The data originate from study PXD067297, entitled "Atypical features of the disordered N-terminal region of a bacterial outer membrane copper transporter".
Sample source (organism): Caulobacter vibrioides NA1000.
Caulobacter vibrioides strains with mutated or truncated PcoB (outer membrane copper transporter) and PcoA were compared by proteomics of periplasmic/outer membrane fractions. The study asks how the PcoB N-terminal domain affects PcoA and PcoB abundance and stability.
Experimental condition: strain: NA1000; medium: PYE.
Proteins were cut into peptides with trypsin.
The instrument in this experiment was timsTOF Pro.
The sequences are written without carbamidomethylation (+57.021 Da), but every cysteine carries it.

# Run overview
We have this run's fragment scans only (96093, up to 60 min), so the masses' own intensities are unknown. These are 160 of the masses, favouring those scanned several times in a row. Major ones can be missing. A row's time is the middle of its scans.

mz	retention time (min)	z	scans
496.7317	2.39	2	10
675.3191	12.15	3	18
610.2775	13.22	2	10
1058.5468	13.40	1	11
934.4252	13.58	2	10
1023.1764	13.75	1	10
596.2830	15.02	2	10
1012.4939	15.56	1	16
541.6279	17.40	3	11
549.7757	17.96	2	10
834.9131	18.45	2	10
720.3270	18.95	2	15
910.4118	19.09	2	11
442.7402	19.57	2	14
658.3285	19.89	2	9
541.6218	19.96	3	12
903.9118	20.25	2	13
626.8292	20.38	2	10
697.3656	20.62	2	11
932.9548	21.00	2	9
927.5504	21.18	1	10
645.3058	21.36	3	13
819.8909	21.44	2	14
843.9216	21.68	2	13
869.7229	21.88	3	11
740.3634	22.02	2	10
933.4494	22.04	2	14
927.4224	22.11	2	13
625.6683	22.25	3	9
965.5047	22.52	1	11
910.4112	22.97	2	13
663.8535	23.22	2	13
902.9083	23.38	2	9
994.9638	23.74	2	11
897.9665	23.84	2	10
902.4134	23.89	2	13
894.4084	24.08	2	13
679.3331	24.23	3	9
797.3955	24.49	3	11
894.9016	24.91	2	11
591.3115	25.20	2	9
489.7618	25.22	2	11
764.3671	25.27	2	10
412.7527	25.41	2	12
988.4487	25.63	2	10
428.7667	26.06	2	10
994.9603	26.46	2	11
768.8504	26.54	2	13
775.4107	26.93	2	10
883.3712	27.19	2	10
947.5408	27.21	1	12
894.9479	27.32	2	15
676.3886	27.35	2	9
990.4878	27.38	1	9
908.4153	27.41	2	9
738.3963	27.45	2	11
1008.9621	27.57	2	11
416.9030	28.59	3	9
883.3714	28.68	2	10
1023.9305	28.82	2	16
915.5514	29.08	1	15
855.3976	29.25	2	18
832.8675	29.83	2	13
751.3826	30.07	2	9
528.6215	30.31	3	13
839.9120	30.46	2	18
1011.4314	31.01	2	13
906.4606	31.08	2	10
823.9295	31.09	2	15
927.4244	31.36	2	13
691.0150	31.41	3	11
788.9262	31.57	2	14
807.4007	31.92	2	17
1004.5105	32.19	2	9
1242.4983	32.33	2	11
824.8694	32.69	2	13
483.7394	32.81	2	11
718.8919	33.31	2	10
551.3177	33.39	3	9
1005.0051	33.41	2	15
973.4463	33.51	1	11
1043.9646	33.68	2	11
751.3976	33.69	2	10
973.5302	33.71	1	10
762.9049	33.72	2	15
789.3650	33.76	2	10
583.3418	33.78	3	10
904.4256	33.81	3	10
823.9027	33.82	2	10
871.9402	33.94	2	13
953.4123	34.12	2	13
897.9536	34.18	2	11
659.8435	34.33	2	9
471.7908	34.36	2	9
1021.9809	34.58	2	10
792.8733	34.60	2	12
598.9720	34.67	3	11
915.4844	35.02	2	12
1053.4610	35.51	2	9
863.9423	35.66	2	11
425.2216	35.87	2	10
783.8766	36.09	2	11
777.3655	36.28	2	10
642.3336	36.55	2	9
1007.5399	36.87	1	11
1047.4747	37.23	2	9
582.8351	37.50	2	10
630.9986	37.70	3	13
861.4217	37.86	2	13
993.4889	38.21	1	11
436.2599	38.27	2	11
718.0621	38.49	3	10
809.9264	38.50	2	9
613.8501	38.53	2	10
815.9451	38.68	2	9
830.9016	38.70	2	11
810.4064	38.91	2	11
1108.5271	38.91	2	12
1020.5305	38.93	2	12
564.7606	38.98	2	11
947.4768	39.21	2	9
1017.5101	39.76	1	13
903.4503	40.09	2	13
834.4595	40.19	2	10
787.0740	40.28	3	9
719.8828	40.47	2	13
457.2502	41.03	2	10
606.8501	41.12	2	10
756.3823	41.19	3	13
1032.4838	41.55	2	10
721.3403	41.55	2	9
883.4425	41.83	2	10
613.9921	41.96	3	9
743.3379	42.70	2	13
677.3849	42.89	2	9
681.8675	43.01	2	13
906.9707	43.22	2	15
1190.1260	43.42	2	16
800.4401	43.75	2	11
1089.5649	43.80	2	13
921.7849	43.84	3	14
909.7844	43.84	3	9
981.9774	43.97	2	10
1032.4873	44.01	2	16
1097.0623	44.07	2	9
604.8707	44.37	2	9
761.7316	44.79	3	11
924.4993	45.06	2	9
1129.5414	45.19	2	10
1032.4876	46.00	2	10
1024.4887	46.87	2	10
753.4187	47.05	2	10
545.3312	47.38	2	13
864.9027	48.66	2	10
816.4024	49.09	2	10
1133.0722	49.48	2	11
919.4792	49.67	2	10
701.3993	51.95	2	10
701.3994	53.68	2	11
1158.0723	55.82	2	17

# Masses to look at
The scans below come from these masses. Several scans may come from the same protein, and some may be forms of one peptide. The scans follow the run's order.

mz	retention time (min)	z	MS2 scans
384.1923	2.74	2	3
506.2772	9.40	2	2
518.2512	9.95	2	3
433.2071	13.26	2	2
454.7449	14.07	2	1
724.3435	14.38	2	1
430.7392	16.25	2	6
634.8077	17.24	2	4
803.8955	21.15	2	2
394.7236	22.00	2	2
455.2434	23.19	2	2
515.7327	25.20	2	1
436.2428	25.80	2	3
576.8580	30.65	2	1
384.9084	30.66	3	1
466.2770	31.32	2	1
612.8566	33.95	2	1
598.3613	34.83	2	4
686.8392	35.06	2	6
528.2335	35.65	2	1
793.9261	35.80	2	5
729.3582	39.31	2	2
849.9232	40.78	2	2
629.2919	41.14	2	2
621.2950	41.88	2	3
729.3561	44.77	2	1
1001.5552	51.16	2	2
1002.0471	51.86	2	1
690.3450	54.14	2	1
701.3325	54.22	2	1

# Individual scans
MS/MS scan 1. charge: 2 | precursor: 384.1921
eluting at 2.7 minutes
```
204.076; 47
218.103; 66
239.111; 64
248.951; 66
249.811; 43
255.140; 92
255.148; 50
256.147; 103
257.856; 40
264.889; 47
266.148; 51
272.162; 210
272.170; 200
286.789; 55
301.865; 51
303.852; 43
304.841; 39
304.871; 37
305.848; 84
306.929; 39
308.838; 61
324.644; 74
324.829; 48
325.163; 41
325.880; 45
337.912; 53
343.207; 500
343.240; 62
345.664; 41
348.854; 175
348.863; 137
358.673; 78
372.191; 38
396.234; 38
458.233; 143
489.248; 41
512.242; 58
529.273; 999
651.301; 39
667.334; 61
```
Labelled peaks: y2 +PR = 272.170, y3 +A = 343.207, y4 +D = 458.233, y5 +A = 529.273, b2 +TH = 239.111, y2-NH3 = 255.148, y5-NH3 = 512.242
Match: THADAPR, 0.99
Protein: Urocanate hydratase (hutU, B8H2R9)

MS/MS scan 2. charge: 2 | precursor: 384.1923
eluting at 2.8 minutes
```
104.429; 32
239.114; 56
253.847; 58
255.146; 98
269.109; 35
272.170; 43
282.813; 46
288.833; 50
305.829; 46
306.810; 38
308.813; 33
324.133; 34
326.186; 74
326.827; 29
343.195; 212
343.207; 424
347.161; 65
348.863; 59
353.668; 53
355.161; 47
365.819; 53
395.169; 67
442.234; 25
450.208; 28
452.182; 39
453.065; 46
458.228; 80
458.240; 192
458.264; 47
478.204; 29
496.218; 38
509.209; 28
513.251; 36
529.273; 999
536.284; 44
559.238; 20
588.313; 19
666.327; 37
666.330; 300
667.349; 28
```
The same precursor as scan 1 and at about the same time. Recurring here: that scan's b2, y2, y3, y4 and y5.
Labelled peaks: y2 +PR = 272.170, y3 +A = 343.207, y4 +D = 458.240, y5 +A = 529.273, y6 +H = 666.330, b2 +TH = 239.114, b5 +ADA = 496.218, y2-NH3 = 255.146, y3-NH3 = 326.186, b5-H2O = 478.204, internal HAD = 324.133, internal ADAP = 355.161, internal HADA = 395.169
Match: THADAPR, 0.99
Protein: Urocanate hydratase (hutU, B8H2R9)

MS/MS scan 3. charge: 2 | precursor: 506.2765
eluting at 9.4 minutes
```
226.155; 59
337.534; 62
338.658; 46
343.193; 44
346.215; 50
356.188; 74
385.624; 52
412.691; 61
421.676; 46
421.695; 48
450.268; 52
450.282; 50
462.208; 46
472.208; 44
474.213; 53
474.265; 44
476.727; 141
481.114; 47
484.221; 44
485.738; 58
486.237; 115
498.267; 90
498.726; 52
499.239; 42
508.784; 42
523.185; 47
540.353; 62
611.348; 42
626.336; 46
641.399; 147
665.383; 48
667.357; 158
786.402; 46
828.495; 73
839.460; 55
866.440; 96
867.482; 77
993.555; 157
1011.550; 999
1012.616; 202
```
Labelled peaks: no ion series assigned
Match: no reliable match

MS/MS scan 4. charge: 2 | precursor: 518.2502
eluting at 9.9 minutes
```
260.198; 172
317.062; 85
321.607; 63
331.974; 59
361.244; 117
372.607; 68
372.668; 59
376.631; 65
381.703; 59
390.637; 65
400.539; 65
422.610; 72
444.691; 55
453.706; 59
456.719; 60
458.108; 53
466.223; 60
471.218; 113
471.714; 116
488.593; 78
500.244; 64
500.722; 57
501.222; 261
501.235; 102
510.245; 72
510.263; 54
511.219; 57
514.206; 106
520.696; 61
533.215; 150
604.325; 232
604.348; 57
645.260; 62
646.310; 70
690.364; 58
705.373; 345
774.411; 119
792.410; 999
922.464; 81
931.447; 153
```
Labelled peaks: y2 +IK = 260.198, y3 +T = 361.244, y5 +DQ = 604.325, y6 +T = 705.373, y7 +S = 792.410, y7-H2O = 774.411
Match: NESTDQTIK, 0.99
Protein: TonB-dependent receptor (CCNA_00573, A0A0H3C423)

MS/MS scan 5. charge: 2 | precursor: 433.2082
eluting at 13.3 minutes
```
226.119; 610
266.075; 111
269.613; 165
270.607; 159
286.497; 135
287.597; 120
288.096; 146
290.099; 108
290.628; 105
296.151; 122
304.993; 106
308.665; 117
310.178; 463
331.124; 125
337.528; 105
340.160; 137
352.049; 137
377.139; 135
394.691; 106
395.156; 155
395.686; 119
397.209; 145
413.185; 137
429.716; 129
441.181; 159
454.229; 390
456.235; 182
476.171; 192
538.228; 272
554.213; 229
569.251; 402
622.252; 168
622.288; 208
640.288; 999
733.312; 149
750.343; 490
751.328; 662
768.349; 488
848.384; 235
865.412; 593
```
Labelled peaks: y2 +YK = 310.178, y3 +S = 397.209, y4 +G = 454.229, y5 +D = 569.251, y6 +A = 640.288, y7 +Q = 768.349, b2 +PQ = 226.119, y6-H2O = 622.288, y7-H2O = 750.343, y7-NH3 = 751.328, b4-NH3 = 395.156, b6-H2O = 538.228, internal ADGS = 331.124
Match: PQADGSYK, 0.99
Protein: 3-methylmercaptopropionyl-CoA dehydrogenase (CCNA_00078, A0A0H3C3Q3)

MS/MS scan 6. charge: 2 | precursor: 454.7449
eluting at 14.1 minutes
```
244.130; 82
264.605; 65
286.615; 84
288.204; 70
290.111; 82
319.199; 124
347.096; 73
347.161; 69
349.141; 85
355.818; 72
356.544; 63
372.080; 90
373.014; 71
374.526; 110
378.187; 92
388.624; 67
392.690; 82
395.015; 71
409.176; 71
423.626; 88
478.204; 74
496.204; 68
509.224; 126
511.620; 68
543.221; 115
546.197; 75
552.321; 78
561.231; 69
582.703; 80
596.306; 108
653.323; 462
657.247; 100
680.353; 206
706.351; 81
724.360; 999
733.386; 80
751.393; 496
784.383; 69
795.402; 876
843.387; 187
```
Labelled peaks: y3 +TAK = 319.199, y5 +NY = 596.306, y6 +G = 653.323, y7 +A = 724.360, y8 +A = 795.402, y7-H2O = 706.351
Match: LAAGNYTAK, 0.99
Protein: TonB-dependent receptor (CCNA_00573, A0A0H3C423)

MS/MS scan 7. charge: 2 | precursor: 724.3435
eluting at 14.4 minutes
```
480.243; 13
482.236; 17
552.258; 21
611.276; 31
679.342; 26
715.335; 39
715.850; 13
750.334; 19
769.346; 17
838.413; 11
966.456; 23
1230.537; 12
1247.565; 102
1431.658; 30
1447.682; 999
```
Labelled peaks: y4 = 480.243, y6 +AQ = 679.342, y9 +ESA = 966.456, y10^2+ +H = 552.258, y12 +GS = 1247.565, b5 = 482.236, b6 +E = 611.276, b8 +SA = 769.346, b12 = 1230.537, p-H2O^2+ = 715.335, p = 1447.682
Match: TVGSHESAAQFDAK, 0.99
Protein: TonB-dependent receptor (CCNA_00573, A0A0H3C423)

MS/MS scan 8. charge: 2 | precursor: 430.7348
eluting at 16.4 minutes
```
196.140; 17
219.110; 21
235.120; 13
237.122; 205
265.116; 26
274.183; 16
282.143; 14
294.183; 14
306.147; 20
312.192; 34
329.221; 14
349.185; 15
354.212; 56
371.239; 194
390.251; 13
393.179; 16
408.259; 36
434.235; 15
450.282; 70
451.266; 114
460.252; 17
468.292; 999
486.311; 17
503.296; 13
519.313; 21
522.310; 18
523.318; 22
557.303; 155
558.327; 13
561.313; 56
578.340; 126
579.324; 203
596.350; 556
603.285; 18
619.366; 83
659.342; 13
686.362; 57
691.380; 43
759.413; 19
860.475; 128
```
Labelled peaks: y2 +VR = 274.183, y3 +P = 371.239, y4 +P = 468.292, y5 +Q = 596.350, y6 +Y = 759.413, b2 +TY = 265.116, b3 +Q = 393.179, b6 +PPV = 686.362, y3-NH3 = 354.212, y4-H2O = 450.282, y4-NH3 = 451.266, y5-NH3 = 579.324, a2 = 237.122, internal PPV = 294.183
Match: TYQPPVR, 0.99
Protein: 3-methylmercaptopropionyl-CoA dehydrogenase (CCNA_00078, A0A0H3C3Q3)

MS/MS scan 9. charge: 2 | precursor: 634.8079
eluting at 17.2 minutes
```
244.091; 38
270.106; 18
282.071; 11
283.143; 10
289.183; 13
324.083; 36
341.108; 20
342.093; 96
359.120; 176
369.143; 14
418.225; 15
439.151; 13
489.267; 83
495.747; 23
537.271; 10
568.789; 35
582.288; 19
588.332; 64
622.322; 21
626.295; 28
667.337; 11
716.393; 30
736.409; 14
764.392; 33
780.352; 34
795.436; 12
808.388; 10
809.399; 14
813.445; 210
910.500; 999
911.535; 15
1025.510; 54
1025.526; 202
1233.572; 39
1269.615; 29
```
Labelled peaks: y3 +AAK = 289.183, y4 +E = 418.225, y5 +A = 489.267, y6 +V = 588.332, y7 +Q = 716.393, y8 +P = 813.445, y9 +P = 910.500, y10 +D = 1025.526, b2 +DQ = 244.091, b3 +D = 359.120, b7 = 780.352, y8-H2O = 795.436, y11-NH3^2+ = 568.789, b3-H2O = 341.108, b3-NH3 = 342.093, b4-NH3 = 439.151, p-NH3^2+ = 626.295, internal PPQVAE = 622.322
Match: DQDPPQVAEAAK, 0.99
Protein: Urocanate hydratase (hutU, B8H2R9)

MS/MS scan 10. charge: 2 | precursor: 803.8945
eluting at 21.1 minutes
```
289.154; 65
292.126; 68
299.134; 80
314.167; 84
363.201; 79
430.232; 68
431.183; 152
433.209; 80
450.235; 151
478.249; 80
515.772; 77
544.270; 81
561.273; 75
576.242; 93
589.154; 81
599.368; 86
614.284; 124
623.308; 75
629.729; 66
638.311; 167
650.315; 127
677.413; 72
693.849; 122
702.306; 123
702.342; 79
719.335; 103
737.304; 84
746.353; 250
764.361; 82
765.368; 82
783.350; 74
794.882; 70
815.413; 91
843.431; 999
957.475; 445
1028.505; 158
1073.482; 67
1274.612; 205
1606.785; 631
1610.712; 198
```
Labelled peaks: y7 = 843.431, y8 +N = 957.475, y9 +A = 1028.505, y13^2+ = 693.849, b7 = 650.315, b8 +N = 764.361, b6-H2O = 561.273, b8-H2O = 746.353, p-H2O^2+ = 794.882, p = 1606.785, b8 13C = 765.368
Match: GYIGSTANPQNTEVR, 0.90
Protein: TonB-dependent receptor (CCNA_00573, A0A0H3C423)

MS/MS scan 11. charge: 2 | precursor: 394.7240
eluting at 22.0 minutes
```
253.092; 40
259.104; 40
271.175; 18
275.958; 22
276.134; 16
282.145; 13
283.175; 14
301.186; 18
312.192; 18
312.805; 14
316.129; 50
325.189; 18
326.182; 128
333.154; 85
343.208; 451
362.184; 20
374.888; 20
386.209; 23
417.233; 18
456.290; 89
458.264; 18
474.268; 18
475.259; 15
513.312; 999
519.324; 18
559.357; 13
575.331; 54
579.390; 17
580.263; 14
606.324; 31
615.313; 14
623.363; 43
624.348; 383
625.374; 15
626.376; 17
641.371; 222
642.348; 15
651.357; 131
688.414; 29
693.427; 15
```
Labelled peaks: y3 +PAR = 343.208, y4 +L = 456.290, y5 +G = 513.312, y6 +Q = 641.371, b2 +FQ = 276.134, b3 +G = 333.154, y3-NH3 = 326.182, y6-NH3 = 624.348, b2-NH3 = 259.104, b3-NH3 = 316.129, p-NH3^2+ = 386.209
Match: FQGLPAR, 0.99
Protein: Urocanate hydratase (hutU, B8H2R9)

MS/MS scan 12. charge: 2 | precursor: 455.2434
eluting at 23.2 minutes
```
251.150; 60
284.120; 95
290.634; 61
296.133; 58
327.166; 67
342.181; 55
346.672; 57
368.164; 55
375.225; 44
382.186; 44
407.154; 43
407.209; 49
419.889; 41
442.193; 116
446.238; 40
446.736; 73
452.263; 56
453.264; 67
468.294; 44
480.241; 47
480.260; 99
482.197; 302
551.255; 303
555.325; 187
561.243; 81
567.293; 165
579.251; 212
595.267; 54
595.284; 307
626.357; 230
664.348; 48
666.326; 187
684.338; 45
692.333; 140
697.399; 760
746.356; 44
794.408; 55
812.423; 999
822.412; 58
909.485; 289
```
Labelled peaks: y4 = 468.294, y5 +S = 555.325, y6 +A = 626.357, y7 +A = 697.399, y8 +D = 812.423, b3 +PDA = 284.120, b5 +AS = 442.193, b6 +H = 579.251, b7 +L = 692.333, b7^2+ = 346.672, b8^2+ +A = 382.186, y8-H2O = 794.408, b6-H2O = 561.243, a6 = 551.255, p-H2O^2+ = 446.238, p-NH3^2+ = 446.736, internal HL = 251.150, internal ASH = 296.133
Match: PDAASHLAK, 0.99
Protein: 3-methylmercaptopropionyl-CoA dehydrogenase (CCNA_00078, A0A0H3C3Q3)

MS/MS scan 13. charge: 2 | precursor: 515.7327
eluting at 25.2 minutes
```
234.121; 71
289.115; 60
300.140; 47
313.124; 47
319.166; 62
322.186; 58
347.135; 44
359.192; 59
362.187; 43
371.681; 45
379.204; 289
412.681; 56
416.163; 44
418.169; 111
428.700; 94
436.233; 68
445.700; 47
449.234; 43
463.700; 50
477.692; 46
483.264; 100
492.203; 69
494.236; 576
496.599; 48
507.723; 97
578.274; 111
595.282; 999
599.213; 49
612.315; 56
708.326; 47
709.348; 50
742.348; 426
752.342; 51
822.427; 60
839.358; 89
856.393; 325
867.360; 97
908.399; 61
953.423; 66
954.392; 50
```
Labelled peaks: y2 +FR = 322.186, y3 +G = 379.204, y4 +D = 494.236, y5 +T = 595.282, y6 +F = 742.348, y6^2+ = 371.681, y7 +N = 856.393, y7^2+ = 428.700, b3 +SSN = 289.115, y3-NH3 = 362.187, y7-NH3 = 839.358, y8-NH3^2+ = 463.700, b4-H2O = 418.169
Match: SSNFTDGFR, 0.99
Protein: TonB-dependent receptor (CCNA_00573, A0A0H3C423)

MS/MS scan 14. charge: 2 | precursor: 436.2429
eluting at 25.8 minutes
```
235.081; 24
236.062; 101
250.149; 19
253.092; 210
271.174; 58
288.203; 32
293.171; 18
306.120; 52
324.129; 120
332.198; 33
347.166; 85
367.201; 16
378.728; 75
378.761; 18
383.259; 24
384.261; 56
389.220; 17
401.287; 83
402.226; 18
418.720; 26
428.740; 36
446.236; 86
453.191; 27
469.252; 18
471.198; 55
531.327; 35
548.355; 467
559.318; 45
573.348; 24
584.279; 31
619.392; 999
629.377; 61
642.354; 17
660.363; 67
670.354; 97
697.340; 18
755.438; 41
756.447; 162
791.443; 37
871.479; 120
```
Labelled peaks: y2 +LR = 288.203, y3 +I = 401.287, y4 +F = 548.355, y5 +A = 619.392, y6 +H = 756.447, y6^2+ = 378.728, b2 +DH = 253.092, b3 +A = 324.129, b4 +F = 471.198, b5 +I = 584.279, y2-NH3 = 271.174, y3-NH3 = 384.261, y4-NH3 = 531.327, b2-H2O = 235.081, b3-H2O = 306.120, b4-H2O = 453.191, p = 871.479, internal AFI = 332.198, internal HAFI = 469.252
Match: DHAFILR, 0.99
Protein: 3-methylmercaptopropionyl-CoA dehydrogenase (CCNA_00078, A0A0H3C3Q3)

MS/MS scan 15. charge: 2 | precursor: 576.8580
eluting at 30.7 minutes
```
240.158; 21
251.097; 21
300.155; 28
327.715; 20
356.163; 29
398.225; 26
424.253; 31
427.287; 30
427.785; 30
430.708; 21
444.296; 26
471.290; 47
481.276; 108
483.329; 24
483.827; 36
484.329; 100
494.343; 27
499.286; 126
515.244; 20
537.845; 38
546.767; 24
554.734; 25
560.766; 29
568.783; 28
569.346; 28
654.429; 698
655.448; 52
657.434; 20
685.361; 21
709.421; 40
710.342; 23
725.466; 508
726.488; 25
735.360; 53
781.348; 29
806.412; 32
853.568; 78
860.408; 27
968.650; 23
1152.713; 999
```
Labelled peaks: y4 = 444.296, y6 +PI = 654.429, y6^2+ = 327.715, y7 +A = 725.466, y8 +K = 853.568, y8^2+ = 427.287, y9^2+ +L = 483.827, b3 +GEL = 300.155, b5 +KA = 499.286, b7 +PI = 709.421, b5-H2O = 481.276, a5 = 471.290, p = 1152.713, y8^2+ 13C = 427.785
Match: GELKAPIVIGR, 0.99
Protein: Urocanate hydratase (hutU, B8H2R9)

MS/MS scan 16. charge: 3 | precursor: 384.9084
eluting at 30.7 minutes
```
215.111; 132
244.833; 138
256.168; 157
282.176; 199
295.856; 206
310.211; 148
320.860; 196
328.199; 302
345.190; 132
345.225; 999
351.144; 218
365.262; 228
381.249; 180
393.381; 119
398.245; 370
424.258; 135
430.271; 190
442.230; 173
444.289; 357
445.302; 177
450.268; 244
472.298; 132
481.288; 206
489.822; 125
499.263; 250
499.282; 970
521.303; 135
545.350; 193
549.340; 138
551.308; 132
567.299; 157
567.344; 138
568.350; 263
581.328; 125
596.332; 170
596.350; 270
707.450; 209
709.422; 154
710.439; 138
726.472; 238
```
The same neutral mass as scan 15, at another charge and at about the same time. Recurring here: scan 15's b5, b7 and y4.
Labelled peaks: y3 +IGR = 345.225, y4 +V = 444.289, b5 = 499.282, b6 +P = 596.332, b7 +I = 709.422, y2-NH3 = 215.111, y3-NH3 = 328.199, b10-NH3^2+ = 481.288, internal API = 282.176, internal PIV = 310.211, internal APIV = 381.249
Match: GELKAPIVIGR, 0.90
Protein: Urocanate hydratase (hutU, B8H2R9)

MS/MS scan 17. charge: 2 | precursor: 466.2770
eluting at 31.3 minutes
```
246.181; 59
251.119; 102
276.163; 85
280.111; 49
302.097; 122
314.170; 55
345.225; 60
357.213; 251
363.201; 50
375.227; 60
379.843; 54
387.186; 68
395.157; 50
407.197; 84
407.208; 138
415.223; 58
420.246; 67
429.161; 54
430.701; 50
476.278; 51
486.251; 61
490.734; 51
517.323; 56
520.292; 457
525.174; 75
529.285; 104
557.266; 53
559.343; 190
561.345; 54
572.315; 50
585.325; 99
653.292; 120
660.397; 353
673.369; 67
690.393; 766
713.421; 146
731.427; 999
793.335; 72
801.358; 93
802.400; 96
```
Labelled peaks: y2 +VK = 246.181, y3 +E = 375.227, y5 +AL = 559.343, y6 +T = 660.397, y7 +A = 731.427, y3-H2O = 357.213, y7-H2O = 713.421, internal ALE = 314.170
Match: SLATALEVK, 0.99
Protein: TonB-dependent receptor (CCNA_00573, A0A0H3C423)
Looks chimeric with: SALDVVAVR (2+, m/z 465.28): y3 = 345.225, b4 = 387.186, b5 = 486.251, b6 = 585.325

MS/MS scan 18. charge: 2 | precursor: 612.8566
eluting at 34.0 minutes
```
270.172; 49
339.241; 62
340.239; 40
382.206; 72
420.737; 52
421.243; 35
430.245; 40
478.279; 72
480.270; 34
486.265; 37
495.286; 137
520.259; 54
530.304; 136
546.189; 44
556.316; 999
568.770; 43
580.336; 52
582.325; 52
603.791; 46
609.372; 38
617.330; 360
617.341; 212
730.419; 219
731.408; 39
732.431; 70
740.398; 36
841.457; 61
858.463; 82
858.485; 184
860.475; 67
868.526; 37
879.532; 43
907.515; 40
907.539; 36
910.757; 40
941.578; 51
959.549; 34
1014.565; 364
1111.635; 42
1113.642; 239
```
Labelled peaks: y5 = 530.304, y6 +S = 617.341, y7 +I = 730.419, y8 +Q = 858.485, y10 +GV = 1014.565, y11 +P = 1111.635, y11^2+ = 556.316, b5 = 495.286, b9 = 879.532, y8-NH3 = 841.457, y8-H2O^2+ = 420.737, internal PGVQIS = 582.325
Match: IPGVQISAINGR, 0.99
Protein: TonB-dependent receptor (CCNA_00573, A0A0H3C423)

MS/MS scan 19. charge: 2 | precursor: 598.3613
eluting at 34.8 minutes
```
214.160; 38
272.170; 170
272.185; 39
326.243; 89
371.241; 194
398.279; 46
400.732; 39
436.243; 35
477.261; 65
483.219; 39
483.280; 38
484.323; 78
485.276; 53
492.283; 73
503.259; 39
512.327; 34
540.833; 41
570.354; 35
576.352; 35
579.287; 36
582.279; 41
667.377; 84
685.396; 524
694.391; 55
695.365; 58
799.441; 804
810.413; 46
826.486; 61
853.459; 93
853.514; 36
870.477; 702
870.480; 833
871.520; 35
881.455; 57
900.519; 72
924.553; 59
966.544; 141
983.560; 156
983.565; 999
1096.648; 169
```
Labelled peaks: y2 +PR = 272.170, y3 +V = 371.241, y4 +L = 484.323, y6 +SN = 685.396, y7 +N = 799.441, y8 +A = 870.480, y9 +I = 983.565, y9^2+ = 492.283, y10 +L = 1096.648, b3 +VLI = 326.243, b9 = 924.553, y6-H2O = 667.377, y8-NH3 = 853.459, y9-NH3 = 966.544, y9-H2O^2+ = 483.280, b7-H2O = 694.391, b7-NH3 = 695.365
Match: VLIANSNLVPR, 0.99
Protein: Urocanate hydratase (hutU, B8H2R9)

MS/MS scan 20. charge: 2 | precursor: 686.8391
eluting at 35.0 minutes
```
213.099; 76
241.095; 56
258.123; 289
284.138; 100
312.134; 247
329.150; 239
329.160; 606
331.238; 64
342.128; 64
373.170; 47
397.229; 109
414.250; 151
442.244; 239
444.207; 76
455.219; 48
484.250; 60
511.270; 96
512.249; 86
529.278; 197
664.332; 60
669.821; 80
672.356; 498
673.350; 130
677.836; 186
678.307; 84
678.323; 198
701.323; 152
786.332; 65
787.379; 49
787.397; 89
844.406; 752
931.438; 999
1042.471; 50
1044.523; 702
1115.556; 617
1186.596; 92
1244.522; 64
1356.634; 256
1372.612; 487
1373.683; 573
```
Labelled peaks: y3 +IAK = 331.238, y6 +PED = 672.356, y7 +D = 787.379, y8 +G = 844.406, y9 +S = 931.438, y10 +L = 1044.523, y11 +A = 1115.556, y12 +A = 1186.596, b2 +WA = 258.123, b3 +A = 329.160, b4 +L = 442.244, b5 +S = 529.278, b7 +GD = 701.323, b5-H2O = 511.270, a4 = 414.250, p-H2O^2+ = 677.836, p-NH3^2+ = 678.323, internal DPE = 342.128, internal LSGD = 373.170
Match: WAALSGDPEDIAK, 0.99
Protein: Urocanate hydratase (hutU, B8H2R9)

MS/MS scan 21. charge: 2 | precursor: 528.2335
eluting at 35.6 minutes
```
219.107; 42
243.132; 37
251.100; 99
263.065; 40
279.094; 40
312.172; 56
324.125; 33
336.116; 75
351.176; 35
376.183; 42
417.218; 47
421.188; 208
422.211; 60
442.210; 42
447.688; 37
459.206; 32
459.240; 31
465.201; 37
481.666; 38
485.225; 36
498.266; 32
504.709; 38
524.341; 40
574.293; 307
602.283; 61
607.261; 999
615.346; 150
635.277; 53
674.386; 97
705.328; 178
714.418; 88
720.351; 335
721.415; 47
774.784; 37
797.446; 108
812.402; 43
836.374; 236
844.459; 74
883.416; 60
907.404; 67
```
Labelled peaks: y3 +MDR = 421.188, y4 +W = 607.261, y5 +L = 720.351, y6 +Y = 883.416, y6^2+ = 442.210, b3 +GDY = 336.116, b5 +LW = 635.277
Match: GDYLWMDR, 0.98
Protein: TonB-dependent receptor (CCNA_00573, A0A0H3C423)

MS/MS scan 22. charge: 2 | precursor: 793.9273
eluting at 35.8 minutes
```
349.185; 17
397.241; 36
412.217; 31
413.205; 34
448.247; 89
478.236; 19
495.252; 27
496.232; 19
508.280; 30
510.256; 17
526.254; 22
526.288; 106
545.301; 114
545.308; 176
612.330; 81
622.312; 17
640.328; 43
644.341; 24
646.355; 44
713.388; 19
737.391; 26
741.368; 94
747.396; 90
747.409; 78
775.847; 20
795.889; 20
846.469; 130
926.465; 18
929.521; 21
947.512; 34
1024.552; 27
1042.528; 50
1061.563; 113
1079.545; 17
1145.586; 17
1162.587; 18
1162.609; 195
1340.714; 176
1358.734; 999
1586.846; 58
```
Labelled peaks: y4 = 448.247, y5 +P = 545.308, y6 +T = 646.355, y7 +T = 747.409, y8 +V = 846.469, y9 +T = 947.512, y10 +N = 1061.563, y11 +T = 1162.609, y13 +PV = 1358.734, y14^2+ +D = 737.391, b5 = 526.288, b6 +N = 640.328, b7 +T = 741.368, b10 +VTT = 1042.528, y9-H2O = 929.521, y11-NH3 = 1145.586, y13-H2O = 1340.714, b5-H2O = 508.280, b6-H2O = 622.312, a6 = 612.330, p = 1586.846, internal PVTN = 412.217, internal DPVT = 413.205
Match: LDPVTNTVTTPPGFK, 0.99
Protein: 3-methylmercaptopropionyl-CoA dehydrogenase (CCNA_00078, A0A0H3C3Q3)

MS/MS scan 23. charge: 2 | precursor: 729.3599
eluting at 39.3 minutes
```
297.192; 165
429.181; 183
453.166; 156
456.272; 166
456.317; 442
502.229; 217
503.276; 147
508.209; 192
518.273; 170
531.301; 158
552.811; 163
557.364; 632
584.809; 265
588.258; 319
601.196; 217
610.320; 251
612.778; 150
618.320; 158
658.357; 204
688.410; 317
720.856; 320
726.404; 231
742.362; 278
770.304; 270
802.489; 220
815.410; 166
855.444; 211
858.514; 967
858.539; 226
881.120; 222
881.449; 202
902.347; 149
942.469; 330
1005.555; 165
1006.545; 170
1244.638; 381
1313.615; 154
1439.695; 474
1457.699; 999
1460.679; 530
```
Labelled peaks: y4 = 456.317, y5 +T = 557.364, y6 +M = 688.410, y8 +GL = 858.514, y9 +M[Oxidation] = 1005.555, y9^2+ = 503.276, y10^2+ +Y = 584.809, b4 = 453.166, b7 +M[Oxidation]GL = 770.304, y10-CH4SO^2+ = 552.811, p = 1457.699
Match: SSDYM[Oxidation]GLMTPVLK, 0.90
Protein: 3-methylmercaptopropionyl-CoA dehydrogenase (CCNA_00078, A0A0H3C3Q3)

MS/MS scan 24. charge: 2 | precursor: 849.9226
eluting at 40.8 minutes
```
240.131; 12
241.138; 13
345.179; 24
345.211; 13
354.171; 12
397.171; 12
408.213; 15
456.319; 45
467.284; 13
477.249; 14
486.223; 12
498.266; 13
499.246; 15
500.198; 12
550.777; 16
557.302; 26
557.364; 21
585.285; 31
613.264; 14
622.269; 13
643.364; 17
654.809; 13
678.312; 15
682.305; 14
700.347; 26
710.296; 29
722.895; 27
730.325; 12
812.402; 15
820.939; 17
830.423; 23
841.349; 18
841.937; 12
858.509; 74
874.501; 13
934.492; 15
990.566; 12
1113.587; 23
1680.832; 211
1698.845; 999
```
Against scan 23, this peptide measures about 241.13 Da heavier. Recurring here: that scan's y4, y5 and y8.
Labelled peaks: y4 = 456.319, y5 +T = 557.364, y8 +GLM = 858.509, b3 +EKS = 345.179, b6 +SDY = 710.296, b7 +M = 841.349, b11^2+ = 622.269, b2-H2O = 240.131, b11-H2O^2+ = 613.264, a6 = 682.305, p = 1698.845
Match: EKSSDYMGLMTPVLK, 0.90
Protein: 3-methylmercaptopropionyl-CoA dehydrogenase (CCNA_00078, A0A0H3C3Q3)

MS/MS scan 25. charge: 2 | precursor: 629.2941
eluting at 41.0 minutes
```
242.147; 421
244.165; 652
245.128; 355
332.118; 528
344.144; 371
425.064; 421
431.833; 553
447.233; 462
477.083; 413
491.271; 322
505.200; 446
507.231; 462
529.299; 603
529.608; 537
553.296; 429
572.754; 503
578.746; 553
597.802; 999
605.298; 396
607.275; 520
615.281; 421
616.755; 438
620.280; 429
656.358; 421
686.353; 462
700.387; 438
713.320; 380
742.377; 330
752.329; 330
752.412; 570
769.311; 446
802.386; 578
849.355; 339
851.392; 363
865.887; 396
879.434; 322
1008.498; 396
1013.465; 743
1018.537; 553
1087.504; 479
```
Labelled peaks: y5 = 620.280, y8 +FVM[Oxidation] = 1013.465, y8^2+ = 507.231, y9^2+ +M = 572.754, b2 +IM = 245.128, b4 +FV = 491.271, y7-CH4SO = 802.386, y7-NH3 = 849.355
Match: IMFVM[Oxidation]MNEAR, 0.85 or IMFVMM[Oxidation]NEAR, 0.05
Protein: 3-methylmercaptopropionyl-CoA dehydrogenase (CCNA_00078, A0A0H3C3Q3)

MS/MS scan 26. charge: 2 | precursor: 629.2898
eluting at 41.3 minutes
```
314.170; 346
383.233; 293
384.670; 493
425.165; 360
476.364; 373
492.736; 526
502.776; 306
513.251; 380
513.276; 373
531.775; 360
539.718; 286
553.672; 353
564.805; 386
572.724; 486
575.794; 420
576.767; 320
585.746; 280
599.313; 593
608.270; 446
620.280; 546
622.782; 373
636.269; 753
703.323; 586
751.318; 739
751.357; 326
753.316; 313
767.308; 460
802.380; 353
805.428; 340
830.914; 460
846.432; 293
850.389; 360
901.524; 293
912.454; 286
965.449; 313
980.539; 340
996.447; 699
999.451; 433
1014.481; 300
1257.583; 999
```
Labelled peaks: y5 = 620.280, y6 +M = 751.318, y7 +V = 850.389, p = 1257.583
Match: IM[Oxidation]FVMMNEAR, 0.85
Protein: 3-methylmercaptopropionyl-CoA dehydrogenase (CCNA_00078, A0A0H3C3Q3)

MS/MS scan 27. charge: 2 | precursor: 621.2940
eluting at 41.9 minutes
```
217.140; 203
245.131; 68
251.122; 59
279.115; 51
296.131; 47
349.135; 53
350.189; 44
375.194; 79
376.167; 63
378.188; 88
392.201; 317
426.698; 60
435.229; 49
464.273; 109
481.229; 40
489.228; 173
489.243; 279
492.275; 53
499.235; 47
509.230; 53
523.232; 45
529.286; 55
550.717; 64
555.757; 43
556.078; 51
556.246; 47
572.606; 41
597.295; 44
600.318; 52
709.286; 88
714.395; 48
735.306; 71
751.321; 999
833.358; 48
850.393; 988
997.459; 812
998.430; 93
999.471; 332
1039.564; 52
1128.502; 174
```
Relative to scan 25, the neutral mass is about 16.00 Da lighter. Recurring here: scan 25's b2. Shifted by that mass, divided by the ion's charge: scan 25's y8 to 997.459, y8^2+ to 499.235.
Labelled peaks: y3 +EAR = 375.194, y4 +N = 489.243, y6 +MM = 751.321, y6^2+ = 376.167, y7 +V = 850.393, y8 +F = 997.459, y8^2+ = 499.235, y9 +M = 1128.502, b2 +IM = 245.131, b3 +F = 392.201, y7-NH3 = 833.358, y9-H2O^2+ = 555.757, y9-NH3^2+ = 556.246, a2 = 217.140, internal MF-CO = 251.122, internal MF = 279.115, internal MFV = 378.188
Match: IMFVMMNEAR, 0.99
Protein: 3-methylmercaptopropionyl-CoA dehydrogenase (CCNA_00078, A0A0H3C3Q3)

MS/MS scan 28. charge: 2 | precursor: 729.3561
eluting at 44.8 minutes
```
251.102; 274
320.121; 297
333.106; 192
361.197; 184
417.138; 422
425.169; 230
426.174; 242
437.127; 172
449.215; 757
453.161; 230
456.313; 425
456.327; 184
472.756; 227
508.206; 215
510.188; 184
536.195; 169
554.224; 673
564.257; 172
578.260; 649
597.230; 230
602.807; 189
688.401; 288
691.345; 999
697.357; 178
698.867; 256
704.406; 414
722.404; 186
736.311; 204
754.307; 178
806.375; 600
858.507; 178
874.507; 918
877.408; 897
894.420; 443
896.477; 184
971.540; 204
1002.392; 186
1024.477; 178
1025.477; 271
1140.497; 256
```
Labelled peaks: y4 = 456.313, y6 +M[Oxidation]T = 704.406, y8 +GL = 874.507, b4 = 453.161, b7 +MGL = 754.307, b9 +M[Oxidation]T = 1002.392, a4 = 425.169, p-CH4SO^2+ = 697.357
Match: SSDYMGLM[Oxidation]TPVLK, 0.90
Protein: 3-methylmercaptopropionyl-CoA dehydrogenase (CCNA_00078, A0A0H3C3Q3)

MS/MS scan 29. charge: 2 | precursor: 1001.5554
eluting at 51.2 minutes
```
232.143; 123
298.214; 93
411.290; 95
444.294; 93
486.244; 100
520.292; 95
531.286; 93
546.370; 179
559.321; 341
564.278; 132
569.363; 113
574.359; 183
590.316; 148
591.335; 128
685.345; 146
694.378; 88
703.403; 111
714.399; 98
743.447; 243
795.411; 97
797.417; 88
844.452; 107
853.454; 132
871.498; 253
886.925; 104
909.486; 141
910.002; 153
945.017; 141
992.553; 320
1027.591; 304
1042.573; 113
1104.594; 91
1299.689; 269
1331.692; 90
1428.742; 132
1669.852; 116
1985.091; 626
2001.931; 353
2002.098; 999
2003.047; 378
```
Labelled peaks: y2 +GR = 232.143, y4 +LV = 444.294, y5 +D = 559.321, y7 +AL = 743.447, y8 +Q = 871.498, y10 +GV = 1027.591, y13 +GTN = 1299.689, y14 +E = 1428.742, y17^2+ +LIY = 909.486, y18^2+ +A = 945.017, b3 +IAL = 298.214, b4 +I = 411.290, b5 +Y = 574.359, b6 +E = 703.403, y16-NH3^2+ = 844.452, a5 = 546.370, p-H2O^2+ = 992.553, p = 2002.098
Match: IALIYEGTNGVQALDLVGR, 0.99
Protein: 3-methylmercaptopropionyl-CoA dehydrogenase (CCNA_00078, A0A0H3C3Q3)

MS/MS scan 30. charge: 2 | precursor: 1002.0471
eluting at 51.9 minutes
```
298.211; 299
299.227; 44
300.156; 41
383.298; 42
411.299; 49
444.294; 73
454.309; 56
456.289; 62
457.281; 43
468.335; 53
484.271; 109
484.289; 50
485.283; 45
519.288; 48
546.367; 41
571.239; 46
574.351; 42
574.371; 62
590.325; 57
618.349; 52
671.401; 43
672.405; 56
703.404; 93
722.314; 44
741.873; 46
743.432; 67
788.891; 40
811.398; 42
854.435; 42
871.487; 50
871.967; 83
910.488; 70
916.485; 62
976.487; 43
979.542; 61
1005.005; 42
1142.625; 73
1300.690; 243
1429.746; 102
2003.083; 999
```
Against scan 29, this peptide measures about 0.98 Da heavier. The peaks in common include that scan's b3, b4, b5, b6, y4, y7 and y8. Moved by the same mass: scan 29's y13 to 1300.690, y14 to 1429.746.
Labelled peaks: y4 = 444.294, y6 +LD = 672.405, y7 +A = 743.432, y8 +Q = 871.487, y11 +N[Deamidated]GV = 1142.625, y13 +GT = 1300.690, y14 +E = 1429.746, b3 +IAL = 298.211, b4 +I = 411.299, b5 +Y = 574.351, b6 +E = 703.404, b9 +GTN[Deamidated] = 976.487, a5 = 546.367, p = 2003.083, internal ALD = 300.156
Match: IALIYEGTN[Deamidated]GVQALDLVGR, 0.95
Protein: 3-methylmercaptopropionyl-CoA dehydrogenase (CCNA_00078, A0A0H3C3Q3)

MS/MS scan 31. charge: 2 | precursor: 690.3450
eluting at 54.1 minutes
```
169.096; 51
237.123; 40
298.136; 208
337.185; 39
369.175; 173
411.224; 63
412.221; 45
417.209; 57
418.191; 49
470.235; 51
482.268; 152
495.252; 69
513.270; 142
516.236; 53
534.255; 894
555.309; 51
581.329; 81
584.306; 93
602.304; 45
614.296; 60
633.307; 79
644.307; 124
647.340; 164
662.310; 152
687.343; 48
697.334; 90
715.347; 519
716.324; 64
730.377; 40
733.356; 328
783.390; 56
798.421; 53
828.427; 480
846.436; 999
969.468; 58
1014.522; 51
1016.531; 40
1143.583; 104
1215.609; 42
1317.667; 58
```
Labelled peaks: y2 +AF = 237.123, y5 +PAE = 534.255, y6 +L = 647.340, b5 = 418.191, b7 +LM = 662.310, b8 +A = 733.356, b9 +L = 846.436, b11 +PA = 1014.522, b12 +E = 1143.583, y5-H2O = 516.236, b6-H2O = 513.270, b7-H2O = 644.307, b8-H2O = 715.347, b9-H2O = 828.427, internal PA = 169.096, internal PAEA = 369.175, internal LPAE = 411.224
Match: TGSATLMALPAEAF, 0.90
Protein: 3-methylmercaptopropionyl-CoA dehydrogenase (CCNA_00078, A0A0H3C3Q3)

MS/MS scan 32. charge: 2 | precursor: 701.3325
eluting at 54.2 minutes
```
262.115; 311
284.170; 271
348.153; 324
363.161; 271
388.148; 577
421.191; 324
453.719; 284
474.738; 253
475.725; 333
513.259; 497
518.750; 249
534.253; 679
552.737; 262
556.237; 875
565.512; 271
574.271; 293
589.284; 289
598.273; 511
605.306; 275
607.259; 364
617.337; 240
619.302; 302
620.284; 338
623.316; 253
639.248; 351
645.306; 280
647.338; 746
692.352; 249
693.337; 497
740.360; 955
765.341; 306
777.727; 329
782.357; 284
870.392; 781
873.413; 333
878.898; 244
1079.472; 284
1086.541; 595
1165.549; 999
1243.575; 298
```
Labelled peaks: y3 +E[Cation:Na]AF = 388.148, y5 +PA = 556.237, y7 +AL = 740.360, b12 = 1165.549, b6-H2O = 513.259
Match: TGSATLMALPAEAF, carrying a sodium ion in place of a proton (+21.982 Da) at an undetermined site, 0.40
Protein: 3-methylmercaptopropionyl-CoA dehydrogenase (CCNA_00078, A0A0H3C3Q3), if the peptide is right

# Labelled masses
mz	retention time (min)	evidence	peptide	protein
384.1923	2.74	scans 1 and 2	THADAPR	hutU
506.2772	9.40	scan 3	unassigned	-
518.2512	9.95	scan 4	NESTDQTIK	TonB-dependent receptor (A0A0H3C423)
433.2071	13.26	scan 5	PQADGSYK	3-methylmercaptopropionyl-CoA dehydrogenase (A0A0H3C3Q3)
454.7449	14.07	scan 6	LAAGNYTAK	TonB-dependent receptor (A0A0H3C423)
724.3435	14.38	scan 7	TVGSHESAAQFDAK	TonB-dependent receptor (A0A0H3C423)
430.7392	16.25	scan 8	TYQPPVR	3-methylmercaptopropionyl-CoA dehydrogenase (A0A0H3C3Q3)
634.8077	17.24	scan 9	DQDPPQVAEAAK	hutU
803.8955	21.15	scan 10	GYIGSTANPQNTEVR	TonB-dependent receptor (A0A0H3C423)
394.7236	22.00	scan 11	FQGLPAR	hutU
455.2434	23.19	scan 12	PDAASHLAK	3-methylmercaptopropionyl-CoA dehydrogenase (A0A0H3C3Q3)
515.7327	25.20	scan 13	SSNFTDGFR	TonB-dependent receptor (A0A0H3C423)
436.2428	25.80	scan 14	DHAFILR	3-methylmercaptopropionyl-CoA dehydrogenase (A0A0H3C3Q3)
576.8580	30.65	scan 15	GELKAPIVIGR	hutU
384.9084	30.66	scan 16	GELKAPIVIGR	hutU
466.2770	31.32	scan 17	SLATALEVK	TonB-dependent receptor (A0A0H3C423)
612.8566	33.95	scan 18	IPGVQISAINGR	TonB-dependent receptor (A0A0H3C423)
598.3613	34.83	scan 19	VLIANSNLVPR	hutU
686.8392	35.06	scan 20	WAALSGDPEDIAK	hutU
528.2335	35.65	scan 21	GDYLWMDR	TonB-dependent receptor (A0A0H3C423)
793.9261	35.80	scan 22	LDPVTNTVTTPPGFK	3-methylmercaptopropionyl-CoA dehydrogenase (A0A0H3C3Q3)
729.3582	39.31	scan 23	SSDYM[Oxidation]GLMTPVLK	3-methylmercaptopropionyl-CoA dehydrogenase (A0A0H3C3Q3)
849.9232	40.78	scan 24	EKSSDYMGLMTPVLK	3-methylmercaptopropionyl-CoA dehydrogenase (A0A0H3C3Q3)
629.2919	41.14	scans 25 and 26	IM[Oxidation]FVMMNEAR	3-methylmercaptopropionyl-CoA dehydrogenase (A0A0H3C3Q3)
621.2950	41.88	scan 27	IMFVMMNEAR	3-methylmercaptopropionyl-CoA dehydrogenase (A0A0H3C3Q3)
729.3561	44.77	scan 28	SSDYMGLM[Oxidation]TPVLK	3-methylmercaptopropionyl-CoA dehydrogenase (A0A0H3C3Q3)
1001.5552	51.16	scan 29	IALIYEGTNGVQALDLVGR	3-methylmercaptopropionyl-CoA dehydrogenase (A0A0H3C3Q3)
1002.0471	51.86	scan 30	IALIYEGTN[Deamidated]GVQALDLVGR	3-methylmercaptopropionyl-CoA dehydrogenase (A0A0H3C3Q3)
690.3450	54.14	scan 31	TGSATLMALPAEAF	3-methylmercaptopropionyl-CoA dehydrogenase (A0A0H3C3Q3)
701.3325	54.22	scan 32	TGSATLMALPAEAF + a sodium ion in place of a proton (+21.982 Da) (site open) (only a guess)	3-methylmercaptopropionyl-CoA dehydrogenase (A0A0H3C3Q3), if the peptide is right

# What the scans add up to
- Scans 1, 2, 9, 11, 15, 16, 19 and 20: 6 peptides of Urocanate hydratase (hutU, B8H2R9). These scans cover residues 92-109, 287-298, 361-373, 401-407 and 430-440 of its 554 residues.
- Scans 4, 6, 7, 10, 13, 17, 18 and 21: 8 peptides of TonB-dependent receptor (CCNA_00573, A0A0H3C423). These scans cover residues 88-96, 126-137, 162-170, 264-271, 460-473 and 597-629 of its 923 residues.
- Scans 5, 8, 12, 14, 22, 23, 24, 25, 26, 27, 28, 29, 30 and 31: 10 peptides of 3-methylmercaptopropionyl-CoA dehydrogenase (CCNA_00078, A0A0H3C3Q3). These scans cover residues 2-15, 66-80, 183-190, 288-297, 385-399, 437-455, 573-581 and 584-597 of its 597 residues. Scan 32 may belong here too.